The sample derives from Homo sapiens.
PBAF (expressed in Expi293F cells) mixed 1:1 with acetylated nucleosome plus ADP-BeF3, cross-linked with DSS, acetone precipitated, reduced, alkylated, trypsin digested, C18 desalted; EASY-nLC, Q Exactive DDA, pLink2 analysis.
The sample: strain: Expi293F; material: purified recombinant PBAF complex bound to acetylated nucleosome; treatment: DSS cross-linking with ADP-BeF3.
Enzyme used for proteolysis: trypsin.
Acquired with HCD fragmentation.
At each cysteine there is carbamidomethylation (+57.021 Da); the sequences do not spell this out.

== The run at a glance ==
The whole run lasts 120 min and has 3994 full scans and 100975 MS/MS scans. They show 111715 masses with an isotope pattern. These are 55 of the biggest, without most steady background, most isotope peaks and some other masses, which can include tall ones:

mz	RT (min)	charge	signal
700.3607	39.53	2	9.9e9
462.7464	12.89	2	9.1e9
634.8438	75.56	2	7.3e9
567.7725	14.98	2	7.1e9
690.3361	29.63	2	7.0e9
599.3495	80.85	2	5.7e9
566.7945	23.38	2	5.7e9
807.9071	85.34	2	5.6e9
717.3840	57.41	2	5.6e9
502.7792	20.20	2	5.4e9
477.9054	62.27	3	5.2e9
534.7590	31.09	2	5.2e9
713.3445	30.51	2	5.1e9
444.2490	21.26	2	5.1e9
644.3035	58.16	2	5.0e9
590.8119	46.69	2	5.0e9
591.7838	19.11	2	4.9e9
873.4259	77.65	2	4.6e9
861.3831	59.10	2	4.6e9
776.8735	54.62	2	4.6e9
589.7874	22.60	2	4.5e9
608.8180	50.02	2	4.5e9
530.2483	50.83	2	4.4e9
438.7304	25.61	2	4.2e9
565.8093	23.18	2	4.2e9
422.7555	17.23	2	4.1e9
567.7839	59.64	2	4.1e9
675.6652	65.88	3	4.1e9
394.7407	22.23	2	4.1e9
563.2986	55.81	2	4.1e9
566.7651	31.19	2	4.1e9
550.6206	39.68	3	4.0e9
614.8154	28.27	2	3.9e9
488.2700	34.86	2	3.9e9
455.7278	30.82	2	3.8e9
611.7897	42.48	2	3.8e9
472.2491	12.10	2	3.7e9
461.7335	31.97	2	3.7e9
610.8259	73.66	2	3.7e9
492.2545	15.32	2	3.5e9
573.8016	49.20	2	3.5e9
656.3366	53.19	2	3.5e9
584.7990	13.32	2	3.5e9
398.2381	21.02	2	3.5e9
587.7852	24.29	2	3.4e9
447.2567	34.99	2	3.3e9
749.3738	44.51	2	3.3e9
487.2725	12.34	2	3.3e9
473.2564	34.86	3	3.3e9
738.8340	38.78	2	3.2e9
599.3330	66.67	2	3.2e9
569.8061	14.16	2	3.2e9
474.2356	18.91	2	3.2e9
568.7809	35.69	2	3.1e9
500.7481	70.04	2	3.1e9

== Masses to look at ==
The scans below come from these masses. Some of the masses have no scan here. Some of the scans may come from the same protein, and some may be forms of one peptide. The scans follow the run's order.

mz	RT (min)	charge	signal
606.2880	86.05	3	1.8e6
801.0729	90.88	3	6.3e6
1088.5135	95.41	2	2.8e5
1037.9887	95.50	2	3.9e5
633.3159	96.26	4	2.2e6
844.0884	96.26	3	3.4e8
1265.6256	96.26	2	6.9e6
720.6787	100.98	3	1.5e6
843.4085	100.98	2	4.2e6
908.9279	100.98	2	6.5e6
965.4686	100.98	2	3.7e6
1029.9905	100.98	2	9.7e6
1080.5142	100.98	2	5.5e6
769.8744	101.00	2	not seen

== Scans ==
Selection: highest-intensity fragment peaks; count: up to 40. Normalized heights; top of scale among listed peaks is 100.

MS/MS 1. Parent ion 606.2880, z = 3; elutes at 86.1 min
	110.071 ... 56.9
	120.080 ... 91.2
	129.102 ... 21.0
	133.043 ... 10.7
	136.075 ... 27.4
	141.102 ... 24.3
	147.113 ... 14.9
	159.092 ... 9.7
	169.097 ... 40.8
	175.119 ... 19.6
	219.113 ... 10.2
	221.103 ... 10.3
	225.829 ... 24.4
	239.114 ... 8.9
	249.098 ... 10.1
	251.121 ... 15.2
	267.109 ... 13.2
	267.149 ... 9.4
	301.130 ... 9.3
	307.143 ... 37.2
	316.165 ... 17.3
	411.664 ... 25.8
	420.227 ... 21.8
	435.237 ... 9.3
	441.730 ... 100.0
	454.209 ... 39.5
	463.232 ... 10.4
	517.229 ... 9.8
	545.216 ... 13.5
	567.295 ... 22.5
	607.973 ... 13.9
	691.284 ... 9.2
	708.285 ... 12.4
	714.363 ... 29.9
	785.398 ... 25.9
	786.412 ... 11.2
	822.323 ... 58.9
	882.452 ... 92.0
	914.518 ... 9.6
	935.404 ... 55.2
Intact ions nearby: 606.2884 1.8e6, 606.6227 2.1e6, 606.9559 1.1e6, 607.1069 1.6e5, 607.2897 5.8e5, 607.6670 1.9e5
Fragment matches:
mz,ion
147.113,y_1 +K
307.143,y_2 +C
420.227,y_3 +L
567.295,y_4 +F
714.363,y_5 +F
785.398,y_6 +A
882.452,y_7 +P
441.730,y_7(2+)
545.216,b_4
708.285,b_5 +Y
822.323,b_6 +N
411.664,b_6(2+)
935.404,b_7 +I
129.102,y_1-H2O
251.121,a_2
141.102,int PA-CO
169.097,int PA
219.113,int AF
239.114,int EH-CO
249.098,int EH-H2O
267.109,int EH
301.130,int HY
316.165,int PAF
463.232,int PAFF
110.071,H immonium
120.080,F immonium
133.043,C(cam) immonium
136.075,Y immonium
Peptide call: MFEHYNIPAFFLCK
Confidence: high, 99%

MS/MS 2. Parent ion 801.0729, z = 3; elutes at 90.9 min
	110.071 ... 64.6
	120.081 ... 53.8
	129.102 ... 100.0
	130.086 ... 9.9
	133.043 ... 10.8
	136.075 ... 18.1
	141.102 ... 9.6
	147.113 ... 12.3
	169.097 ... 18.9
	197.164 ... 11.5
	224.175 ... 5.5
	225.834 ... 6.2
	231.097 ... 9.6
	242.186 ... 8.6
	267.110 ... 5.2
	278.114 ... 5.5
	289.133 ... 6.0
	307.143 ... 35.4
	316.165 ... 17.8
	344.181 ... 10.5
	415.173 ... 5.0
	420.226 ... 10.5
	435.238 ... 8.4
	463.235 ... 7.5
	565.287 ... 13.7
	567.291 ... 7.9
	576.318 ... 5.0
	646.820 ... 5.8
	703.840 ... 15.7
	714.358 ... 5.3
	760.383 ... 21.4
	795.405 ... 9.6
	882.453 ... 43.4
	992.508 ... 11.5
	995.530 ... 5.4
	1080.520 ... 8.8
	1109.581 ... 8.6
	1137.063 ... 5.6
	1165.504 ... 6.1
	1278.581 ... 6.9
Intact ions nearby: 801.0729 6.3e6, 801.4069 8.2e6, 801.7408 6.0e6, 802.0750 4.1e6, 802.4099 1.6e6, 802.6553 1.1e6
Against scan 1, the neutral mass is about 584.35 Da heavier. Recurring here: scan 1's y_1, y_2, y_3, y_4, y_5 and y_7. Shifted by that mass, divided by the ion's charge: that scan's b_6(2+) to 703.840 (b_11(2+) here).
Fragment matches:
mz,ion
147.113,y_1 +K
307.143,y_2 +C
420.226,y_3 +L
567.291,y_4 +F
714.358,y_5 +F
882.453,y_7 +PA
995.530,y_8 +I
1109.581,y_9 +N
1080.520,y_17(2+)
1137.063,y_18(2+) +L
242.186,b_2 +KL
992.508,b_8
565.287,b_9(2+) +H
646.820,b_10(2+) +Y
703.840,b_11(2+) +N
760.383,b_12(2+) +I
129.102,y_1-H2O
130.086,y_1-NH3
289.133,y_2-H2O
224.175,b_2-H2O
795.405,precursor-NH3(3+)
141.102,int PA-CO
169.097,int PA
231.097,int TE
267.110,int EH
278.114,int YN
316.165,int PAF
344.181,int LTE
415.173,int HYN
463.235,int PAFF
576.318,int PAFFL
110.071,H immonium
120.081,F immonium
133.043,C(cam) immonium
136.075,Y immonium
Peptide call: KLTELMFEHYNIPAFFLCK
Confidence: high, 99%

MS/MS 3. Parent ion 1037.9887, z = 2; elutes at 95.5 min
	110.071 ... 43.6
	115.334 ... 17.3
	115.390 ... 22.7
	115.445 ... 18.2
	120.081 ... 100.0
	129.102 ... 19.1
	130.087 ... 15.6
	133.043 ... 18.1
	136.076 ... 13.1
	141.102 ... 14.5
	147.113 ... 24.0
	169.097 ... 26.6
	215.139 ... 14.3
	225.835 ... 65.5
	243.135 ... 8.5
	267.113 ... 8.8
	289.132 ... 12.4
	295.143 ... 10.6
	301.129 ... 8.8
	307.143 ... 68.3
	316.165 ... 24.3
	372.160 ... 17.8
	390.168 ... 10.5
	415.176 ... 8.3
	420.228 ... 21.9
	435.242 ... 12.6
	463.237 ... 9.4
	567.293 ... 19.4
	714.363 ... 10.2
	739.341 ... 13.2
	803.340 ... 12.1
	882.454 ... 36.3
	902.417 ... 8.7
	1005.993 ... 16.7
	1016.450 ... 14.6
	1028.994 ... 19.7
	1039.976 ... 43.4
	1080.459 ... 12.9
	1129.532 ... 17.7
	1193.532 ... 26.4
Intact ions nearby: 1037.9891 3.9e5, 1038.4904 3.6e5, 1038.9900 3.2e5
Against scan 1, the neutral mass is about 258.12 Da heavier. Shared peaks include scan 1's y_1, y_2, y_3, y_4, y_5 and y_7. Moved by the same mass: scan 1's b_4 to 803.340 (b_6 here), b_7 to 1193.532 (b_9 here).
Fragment matches:
mz,ion
147.113,y_1 +K
307.143,y_2 +C
420.228,y_3 +L
567.293,y_4 +F
714.363,y_5 +F
882.454,y_7 +PA
243.135,b_2 +EL
390.168,b_3 +M[Oxidation]
803.340,b_6 +FEH
1193.532,b_9 +YNI
129.102,y_1-H2O
130.087,y_1-NH3
289.132,y_2-H2O
372.160,b_3-H2O
739.341,b_6-CH4SO
1016.450,b_8-CH4SO
1129.532,b_9-CH4SO
215.139,a_2
1005.993,precursor-CH4SO(2+)
1028.994,precursor-H2O(2+)
141.102,int PA-CO
169.097,int PA
295.143,int FF
301.129,int HY
316.165,int PAF
463.237,int PAFF
110.071,H immonium
120.081,F immonium
133.043,C(cam) immonium
136.076,Y immonium
Peptide call: ELM[Oxidation]FEHYNIPAFFLCK
Confidence: high, 99%

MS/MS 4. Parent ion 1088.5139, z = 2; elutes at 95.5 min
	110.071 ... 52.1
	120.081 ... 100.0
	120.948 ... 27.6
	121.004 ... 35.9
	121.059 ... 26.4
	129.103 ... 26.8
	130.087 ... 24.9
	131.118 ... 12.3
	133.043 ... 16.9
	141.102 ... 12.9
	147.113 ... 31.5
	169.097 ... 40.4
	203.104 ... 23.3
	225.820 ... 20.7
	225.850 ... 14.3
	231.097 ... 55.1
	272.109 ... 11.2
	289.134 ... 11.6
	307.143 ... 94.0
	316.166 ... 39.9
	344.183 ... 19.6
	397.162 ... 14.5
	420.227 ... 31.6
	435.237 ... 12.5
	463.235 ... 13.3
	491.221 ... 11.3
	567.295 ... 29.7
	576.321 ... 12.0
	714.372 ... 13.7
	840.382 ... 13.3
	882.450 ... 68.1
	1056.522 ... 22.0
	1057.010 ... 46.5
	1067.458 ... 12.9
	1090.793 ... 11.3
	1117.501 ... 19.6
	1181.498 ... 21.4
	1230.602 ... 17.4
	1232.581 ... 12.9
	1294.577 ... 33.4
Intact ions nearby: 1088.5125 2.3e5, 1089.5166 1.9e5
Compared with scan 3, this peptide measures about 101.05 Da heavier. Recurring here: scan 3's y_1, y_2, y_3, y_4, y_5 and y_7. Shifted by that mass: scan 3's b_2 to 344.183 (b_3 here), b_3 to 491.221 (b_4 here), b_9 to 1294.577 (b_10 here).
Fragment matches:
mz,ion
147.113,y_1 +K
307.143,y_2 +C
420.227,y_3 +L
567.295,y_4 +F
714.372,y_5 +F
882.450,y_7 +PA
231.097,b_2 +TE
344.183,b_3 +L
491.221,b_4 +M[Oxidation]
1067.458,b_8
1181.498,b_9 +N
1294.577,b_10 +I
129.103,y_1-H2O
130.087,y_1-NH3
289.134,y_2-H2O
1117.501,b_9-CH4SO
203.104,a_2
1056.522,precursor-CH4SO(2+)
141.102,int PA-CO
169.097,int PA
316.166,int PAF
463.235,int PAFF
576.321,int PAFFL
110.071,H immonium
120.081,F immonium
133.043,C(cam) immonium
Peptide call: TELM[Oxidation]FEHYNIPAFFLCK
Confidence: high, 99%

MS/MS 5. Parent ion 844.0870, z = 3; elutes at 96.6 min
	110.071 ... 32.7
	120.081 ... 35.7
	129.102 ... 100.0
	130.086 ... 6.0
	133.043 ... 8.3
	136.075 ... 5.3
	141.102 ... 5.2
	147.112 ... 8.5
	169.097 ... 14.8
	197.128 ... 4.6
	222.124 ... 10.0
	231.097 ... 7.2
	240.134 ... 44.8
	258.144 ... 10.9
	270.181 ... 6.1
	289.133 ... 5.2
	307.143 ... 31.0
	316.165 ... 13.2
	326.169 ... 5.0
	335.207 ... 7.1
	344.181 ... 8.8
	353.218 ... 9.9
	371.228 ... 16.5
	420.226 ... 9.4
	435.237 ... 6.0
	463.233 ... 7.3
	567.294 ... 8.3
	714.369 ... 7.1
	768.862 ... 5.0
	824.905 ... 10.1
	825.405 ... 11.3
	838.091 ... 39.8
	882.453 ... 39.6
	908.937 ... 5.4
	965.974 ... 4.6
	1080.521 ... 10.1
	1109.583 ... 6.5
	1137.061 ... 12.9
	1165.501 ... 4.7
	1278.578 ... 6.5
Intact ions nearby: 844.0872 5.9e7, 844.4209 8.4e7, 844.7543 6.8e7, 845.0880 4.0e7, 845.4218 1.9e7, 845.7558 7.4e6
Compared with scan 2, the neutral mass is about 129.04 Da heavier. Shared peaks include that scan's y_2, y_3, y_4, y_5, y_7, y_9, y_17(2+) and y_18(2+). Shifted by that mass, divided by the ion's charge: that scan's b_2 to 371.228 (b_3 here), b_12(2+) to 824.905 (b_13(2+) here).
Fragment matches:
mz,ion
147.112,y_1 +K
307.143,y_2 +C
420.226,y_3 +L
567.294,y_4 +F
714.369,y_5 +F
882.453,y_7 +PA
1109.583,y_9 +NI
1080.521,y_17(2+)
1137.061,y_18(2+) +L
258.144,b_2 +EK
371.228,b_3 +L
824.905,b_13(2+)
129.102,y_1-H2O
130.086,y_1-NH3
289.133,y_2-H2O
240.134,b_2-H2O
353.218,b_3-H2O
838.091,precursor-H2O(3+)
141.102,int PA-CO
169.097,int PA
231.097,int TE
316.165,int PAF
326.169,int LTE-H2O
344.181,int LTE
463.233,int PAFF
110.071,H immonium
120.081,F immonium
133.043,C(cam) immonium
136.075,Y immonium
825.405,b_13(2+)+i
Peptide call: EKLTELMFEHYNIPAFFLCK
Confidence: fairly high, 90%

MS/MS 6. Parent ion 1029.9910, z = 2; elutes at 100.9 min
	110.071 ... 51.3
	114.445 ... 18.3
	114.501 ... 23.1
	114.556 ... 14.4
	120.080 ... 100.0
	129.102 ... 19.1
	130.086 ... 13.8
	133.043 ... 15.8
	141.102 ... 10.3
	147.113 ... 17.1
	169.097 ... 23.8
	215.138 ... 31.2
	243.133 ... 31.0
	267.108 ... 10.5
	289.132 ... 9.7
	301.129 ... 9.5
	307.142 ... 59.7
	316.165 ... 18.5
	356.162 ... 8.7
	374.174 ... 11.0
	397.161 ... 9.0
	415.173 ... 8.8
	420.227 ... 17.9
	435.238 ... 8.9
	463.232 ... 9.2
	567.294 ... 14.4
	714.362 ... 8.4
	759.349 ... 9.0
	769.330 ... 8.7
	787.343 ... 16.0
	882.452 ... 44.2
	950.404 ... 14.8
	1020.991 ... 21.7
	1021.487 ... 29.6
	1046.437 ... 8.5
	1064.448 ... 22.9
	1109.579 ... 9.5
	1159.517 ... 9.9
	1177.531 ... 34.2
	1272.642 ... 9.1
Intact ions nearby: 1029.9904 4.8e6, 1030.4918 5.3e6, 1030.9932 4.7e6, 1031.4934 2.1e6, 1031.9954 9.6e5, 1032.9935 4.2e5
Relative to scan 3, the neutral mass is about 16.00 Da lighter. The peaks in common include scan 3's b_2, y_1, y_2, y_3, y_4, y_5 and y_7. Moved by the same mass: that scan's b_3 to 374.174, b_6 to 787.343, b_9 to 1177.531.
Fragment matches:
mz,ion
147.113,y_1 +K
307.142,y_2 +C
420.227,y_3 +L
567.294,y_4 +F
714.362,y_5 +F
882.452,y_7 +PA
1109.579,y_9 +NI
1272.642,y_10 +Y
243.133,b_2 +EL
374.174,b_3 +M
787.343,b_6 +FEH
950.404,b_7 +Y
1064.448,b_8 +N
1177.531,b_9 +I
129.102,y_1-H2O
130.086,y_1-NH3
289.132,y_2-H2O
356.162,b_3-H2O
769.330,b_6-H2O
1046.437,b_8-H2O
1159.517,b_9-H2O
215.138,a_2
759.349,a_6
1020.991,precursor-H2O(2+)
1021.487,precursor-NH3(2+)
141.102,int PA-CO
169.097,int PA
267.108,int EH
301.129,int HY
316.165,int PAF
415.173,int HYN
463.232,int PAFF
110.071,H immonium
120.080,F immonium
133.043,C(cam) immonium
Peptide call: ELMFEHYNIPAFFLCK
Confidence: high, 99%

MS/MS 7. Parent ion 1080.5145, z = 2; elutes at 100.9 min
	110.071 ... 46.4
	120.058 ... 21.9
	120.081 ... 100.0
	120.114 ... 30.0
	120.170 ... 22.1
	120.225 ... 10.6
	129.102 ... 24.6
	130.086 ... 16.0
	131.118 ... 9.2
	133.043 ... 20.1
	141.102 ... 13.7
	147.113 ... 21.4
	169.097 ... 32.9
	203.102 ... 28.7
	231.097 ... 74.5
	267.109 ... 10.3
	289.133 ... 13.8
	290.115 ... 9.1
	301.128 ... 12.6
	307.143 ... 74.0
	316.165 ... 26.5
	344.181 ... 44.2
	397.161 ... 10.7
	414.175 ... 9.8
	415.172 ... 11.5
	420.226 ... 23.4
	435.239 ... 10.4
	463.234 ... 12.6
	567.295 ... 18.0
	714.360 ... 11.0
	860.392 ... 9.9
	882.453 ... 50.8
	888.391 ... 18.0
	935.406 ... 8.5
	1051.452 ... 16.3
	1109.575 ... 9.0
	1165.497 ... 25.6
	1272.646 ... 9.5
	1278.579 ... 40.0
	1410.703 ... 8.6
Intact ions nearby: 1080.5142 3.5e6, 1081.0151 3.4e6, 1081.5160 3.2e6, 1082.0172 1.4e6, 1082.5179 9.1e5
Against scan 4, this peptide measures about 16.00 Da lighter. The peaks in common include scan 4's b_2, b_3, y_1, y_2, y_3, y_4, y_5 and y_7. Moved by the same mass: scan 4's b_8 to 1051.452, b_9 to 1165.497, b_10 to 1278.579.
Fragment matches:
mz,ion
147.113,y_1 +K
307.143,y_2 +C
420.226,y_3 +L
567.295,y_4 +F
714.360,y_5 +F
882.453,y_7 +PA
1109.575,y_9 +NI
1272.646,y_10 +Y
231.097,b_2 +TE
344.181,b_3 +L
888.391,b_7
1051.452,b_8 +Y
1165.497,b_9 +N
1278.579,b_10 +I
129.102,y_1-H2O
130.086,y_1-NH3
289.133,y_2-H2O
290.115,y_2-NH3
203.102,a_2
860.392,a_7
141.102,int PA-CO
169.097,int PA
267.109,int EH
301.128,int HY
316.165,int PAF
414.175,int FEH
415.172,int HYN
463.234,int PAFF
110.071,H immonium
120.081,F immonium
133.043,C(cam) immonium
Peptide call: TELMFEHYNIPAFFLCK
Confidence: high, 99%

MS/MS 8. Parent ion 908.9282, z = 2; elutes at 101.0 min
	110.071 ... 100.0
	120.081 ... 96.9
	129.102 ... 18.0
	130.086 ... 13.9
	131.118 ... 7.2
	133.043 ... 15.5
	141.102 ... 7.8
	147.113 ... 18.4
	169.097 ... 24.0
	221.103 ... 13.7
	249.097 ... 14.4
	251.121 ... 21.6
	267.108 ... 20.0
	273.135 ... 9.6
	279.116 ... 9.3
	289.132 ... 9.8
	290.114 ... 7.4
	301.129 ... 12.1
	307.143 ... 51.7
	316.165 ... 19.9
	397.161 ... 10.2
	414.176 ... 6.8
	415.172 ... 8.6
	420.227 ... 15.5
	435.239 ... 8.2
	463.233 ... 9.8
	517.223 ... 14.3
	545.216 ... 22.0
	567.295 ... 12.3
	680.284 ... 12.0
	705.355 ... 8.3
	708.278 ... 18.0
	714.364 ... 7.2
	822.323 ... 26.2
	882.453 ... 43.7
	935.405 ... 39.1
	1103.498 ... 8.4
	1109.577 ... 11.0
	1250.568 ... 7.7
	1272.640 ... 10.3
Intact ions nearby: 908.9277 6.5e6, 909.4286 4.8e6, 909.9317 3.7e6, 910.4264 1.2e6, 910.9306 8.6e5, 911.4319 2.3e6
The same neutral mass as scan 1, in a different charge state, but 15 min later. Recurring here: that scan's b_6, b_7, y_1, y_2, y_3, y_4, y_5 and y_7.
Fragment matches:
mz,ion
147.113,y_1 +K
307.143,y_2 +C
420.227,y_3 +L
567.295,y_4 +F
714.364,y_5 +F
882.453,y_7 +PA
1109.577,y_9 +NI
1272.640,y_10 +Y
705.355,y_11(2+) +H
279.116,b_2 +MF
545.216,b_4 +EH
708.278,b_5 +Y
822.323,b_6 +N
935.405,b_7 +I
1103.498,b_9 +PA
1250.568,b_10 +F
129.102,y_1-H2O
130.086,y_1-NH3
289.132,y_2-H2O
290.114,y_2-NH3
251.121,a_2
517.223,a_4
680.284,a_5
141.102,int PA-CO
169.097,int PA
249.097,int EH-H2O
267.108,int EH
273.135,int HY-CO
301.129,int HY
316.165,int PAF
414.176,int FEH
415.172,int HYN
463.233,int PAFF
110.071,H immonium
120.081,F immonium
133.043,C(cam) immonium
Peptide call: MFEHYNIPAFFLCK
Confidence: high, 99%

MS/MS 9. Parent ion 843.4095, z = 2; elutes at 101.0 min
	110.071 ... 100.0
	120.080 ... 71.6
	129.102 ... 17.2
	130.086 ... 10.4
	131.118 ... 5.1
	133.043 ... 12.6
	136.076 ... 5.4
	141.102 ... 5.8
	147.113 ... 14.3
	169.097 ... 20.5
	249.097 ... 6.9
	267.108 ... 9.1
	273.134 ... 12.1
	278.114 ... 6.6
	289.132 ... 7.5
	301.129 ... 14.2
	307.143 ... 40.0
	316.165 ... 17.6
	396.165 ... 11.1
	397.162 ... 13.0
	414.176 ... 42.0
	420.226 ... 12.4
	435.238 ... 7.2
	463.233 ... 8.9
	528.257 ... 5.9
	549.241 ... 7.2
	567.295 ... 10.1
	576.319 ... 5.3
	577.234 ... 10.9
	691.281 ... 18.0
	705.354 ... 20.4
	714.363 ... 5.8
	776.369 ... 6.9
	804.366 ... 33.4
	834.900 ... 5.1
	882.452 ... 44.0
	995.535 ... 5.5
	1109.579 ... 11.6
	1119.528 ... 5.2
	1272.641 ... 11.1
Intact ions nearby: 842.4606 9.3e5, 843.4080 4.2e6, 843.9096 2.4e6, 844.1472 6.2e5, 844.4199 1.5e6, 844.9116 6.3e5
Against scan 8, the neutral mass is about 131.04 Da lighter. The two peak together, so the shorter may have broken off the longer in the ion source. Shared peaks include scan 8's y_2, y_3, y_4, y_5, y_7, y_9, y_10 and y_11(2+). Shifted by that mass: that scan's b_4 to 414.176 (b_3 here), b_5 to 577.234 (b_4 here), b_6 to 691.281 (b_5 here), b_7 to 804.366 (b_6 here), b_10 to 1119.528 (b_9 here).
Fragment matches:
mz,ion
147.113,y_1 +K
307.143,y_2 +C
420.226,y_3 +L
567.295,y_4 +F
714.363,y_5 +F
882.452,y_7 +PA
995.535,y_8 +I
1109.579,y_9 +N
1272.641,y_10 +Y
705.354,y_11(2+) +H
414.176,b_3 +FEH
577.234,b_4 +Y
691.281,b_5 +N
804.366,b_6 +I
1119.528,b_9 +PAF
129.102,y_1-H2O
130.086,y_1-NH3
289.132,y_2-H2O
396.165,b_3-H2O
549.241,a_4
776.369,a_6
834.900,precursor-NH3(2+)
141.102,int PA-CO
169.097,int PA
249.097,int EH-H2O
267.108,int EH
273.134,int HY-CO
278.114,int YN
301.129,int HY
316.165,int PAF
463.233,int PAFF
528.257,int HYNI
576.319,int PAFFL
110.071,H immonium
120.080,F immonium
133.043,C(cam) immonium
136.076,Y immonium
Peptide call: FEHYNIPAFFLCK
Confidence: high, 99%

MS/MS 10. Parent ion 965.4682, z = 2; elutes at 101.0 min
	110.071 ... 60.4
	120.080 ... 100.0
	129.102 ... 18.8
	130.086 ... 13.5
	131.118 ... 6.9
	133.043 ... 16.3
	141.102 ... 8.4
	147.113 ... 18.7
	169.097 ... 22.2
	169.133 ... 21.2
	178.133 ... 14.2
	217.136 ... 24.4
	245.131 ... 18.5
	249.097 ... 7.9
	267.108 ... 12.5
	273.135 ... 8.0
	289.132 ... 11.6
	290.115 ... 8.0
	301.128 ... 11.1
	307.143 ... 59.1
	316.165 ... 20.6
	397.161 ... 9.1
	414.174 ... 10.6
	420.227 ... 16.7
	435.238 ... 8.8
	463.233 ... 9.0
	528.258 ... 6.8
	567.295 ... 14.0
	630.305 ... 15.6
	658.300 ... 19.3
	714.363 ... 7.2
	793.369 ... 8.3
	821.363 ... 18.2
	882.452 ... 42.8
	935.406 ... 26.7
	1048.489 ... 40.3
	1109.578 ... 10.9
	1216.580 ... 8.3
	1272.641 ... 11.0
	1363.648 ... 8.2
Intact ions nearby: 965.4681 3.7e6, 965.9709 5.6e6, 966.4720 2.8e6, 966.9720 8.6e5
Against scan 1, the neutral mass is about 113.08 Da heavier. The peaks in common include that scan's y_1, y_2, y_3, y_4, y_5 and y_7. Moved by the same mass: that scan's b_4 to 658.300 (b_5 here), b_5 to 821.363 (b_6 here), b_6 to 935.406 (b_7 here), b_7 to 1048.489 (b_8 here).
Fragment matches:
mz,ion
147.113,y_1 +K
307.143,y_2 +C
420.227,y_3 +L
567.295,y_4 +F
714.363,y_5 +F
882.452,y_7 +PA
1109.578,y_9 +NI
1272.641,y_10 +Y
245.131,b_2 +LM
658.300,b_5 +FEH
821.363,b_6 +Y
935.406,b_7 +N
1048.489,b_8 +I
1216.580,b_10 +PA
1363.648,b_11 +F
129.102,y_1-H2O
130.086,y_1-NH3
289.132,y_2-H2O
290.115,y_2-NH3
217.136,a_2
630.305,a_5
793.369,a_6
141.102,int PA-CO
169.097,int PA
249.097,int EH-H2O
267.108,int EH
273.135,int HY-CO
301.128,int HY
316.165,int PAF
414.174,int FEH
463.233,int PAFF
528.258,int HYNI
110.071,H immonium
120.080,F immonium
133.043,C(cam) immonium
Peptide call: LMFEHYNIPAFFLCK
Confidence: high, 99%

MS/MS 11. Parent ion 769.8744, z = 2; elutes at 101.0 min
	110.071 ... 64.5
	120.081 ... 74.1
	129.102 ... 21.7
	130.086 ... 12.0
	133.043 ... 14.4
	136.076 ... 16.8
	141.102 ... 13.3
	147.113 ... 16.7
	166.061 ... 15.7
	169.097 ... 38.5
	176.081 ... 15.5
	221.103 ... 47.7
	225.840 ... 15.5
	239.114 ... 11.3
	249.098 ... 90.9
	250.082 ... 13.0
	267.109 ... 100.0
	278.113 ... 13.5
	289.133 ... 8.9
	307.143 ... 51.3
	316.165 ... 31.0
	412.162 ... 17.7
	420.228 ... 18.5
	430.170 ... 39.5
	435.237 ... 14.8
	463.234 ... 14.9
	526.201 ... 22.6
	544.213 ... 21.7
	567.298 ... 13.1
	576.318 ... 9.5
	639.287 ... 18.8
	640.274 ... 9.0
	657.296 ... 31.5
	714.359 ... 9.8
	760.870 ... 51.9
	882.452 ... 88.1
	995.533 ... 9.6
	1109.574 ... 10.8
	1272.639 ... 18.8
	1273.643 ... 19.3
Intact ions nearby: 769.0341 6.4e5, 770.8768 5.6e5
Relative to scan 9, this peptide measures about 147.07 Da lighter. The peaks in common include scan 9's y_2, y_3, y_4, y_5, y_7, y_8, y_9 and y_10. Shifted by that mass: that scan's b_3 to 267.109 (b_2 here), b_4 to 430.170 (b_3 here), b_5 to 544.213 (b_4 here), b_6 to 657.296 (b_5 here).
Fragment matches:
mz,ion
147.113,y_1 +K
307.143,y_2 +C
420.228,y_3 +L
567.298,y_4 +F
714.359,y_5 +F
882.452,y_7 +PA
995.533,y_8 +I
1109.574,y_9 +N
1272.639,y_10 +Y
267.109,b_2 +EH
430.170,b_3 +Y
544.213,b_4 +N
657.296,b_5 +I
129.102,y_1-H2O
130.086,y_1-NH3
289.133,y_2-H2O
249.098,b_2-H2O
412.162,b_3-H2O
526.201,b_4-H2O
639.287,b_5-H2O
640.274,b_5-NH3
239.114,a_2
760.870,precursor-H2O(2+)
141.102,int PA-CO
169.097,int PA
278.113,int YN
316.165,int PAF
463.234,int PAFF
576.318,int PAFFL
110.071,H immonium
120.081,F immonium
133.043,C(cam) immonium
136.076,Y immonium
1273.643,y_10+i
Peptide call: EHYNIPAFFLCK
Confidence: high, 99%

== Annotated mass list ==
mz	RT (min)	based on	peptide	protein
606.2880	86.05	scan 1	MFEHYNIPAFFLCK	ACTL6A
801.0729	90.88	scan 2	KLTELMFEHYNIPAFFLCK	ACTL6A
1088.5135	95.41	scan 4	TELM[Oxidation]FEHYNIPAFFLCK	ACTL6A
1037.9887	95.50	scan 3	ELM[Oxidation]FEHYNIPAFFLCK	ACTL6A
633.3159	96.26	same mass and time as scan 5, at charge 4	EKLTELMFEHYNIPAFFLCK	ACTL6A
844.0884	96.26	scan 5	EKLTELMFEHYNIPAFFLCK	ACTL6A
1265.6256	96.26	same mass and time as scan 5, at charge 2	EKLTELMFEHYNIPAFFLCK	ACTL6A
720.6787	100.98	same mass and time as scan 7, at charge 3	TELMFEHYNIPAFFLCK	ACTL6A
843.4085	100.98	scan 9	FEHYNIPAFFLCK	ACTL6A
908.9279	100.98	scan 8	MFEHYNIPAFFLCK	ACTL6A
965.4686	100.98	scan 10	LMFEHYNIPAFFLCK	ACTL6A
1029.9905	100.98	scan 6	ELMFEHYNIPAFFLCK	ACTL6A
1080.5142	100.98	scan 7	TELMFEHYNIPAFFLCK	ACTL6A
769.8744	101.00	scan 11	EHYNIPAFFLCK	ACTL6A

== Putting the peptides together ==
- Scans 1, 2, 3, 4, 5, 6, 7, 8, 9, 10 and 11: 8 peptides of Actin-like protein 6A (ACTL6A, O96019). These scans cover residues 134-153 of its 429 residues.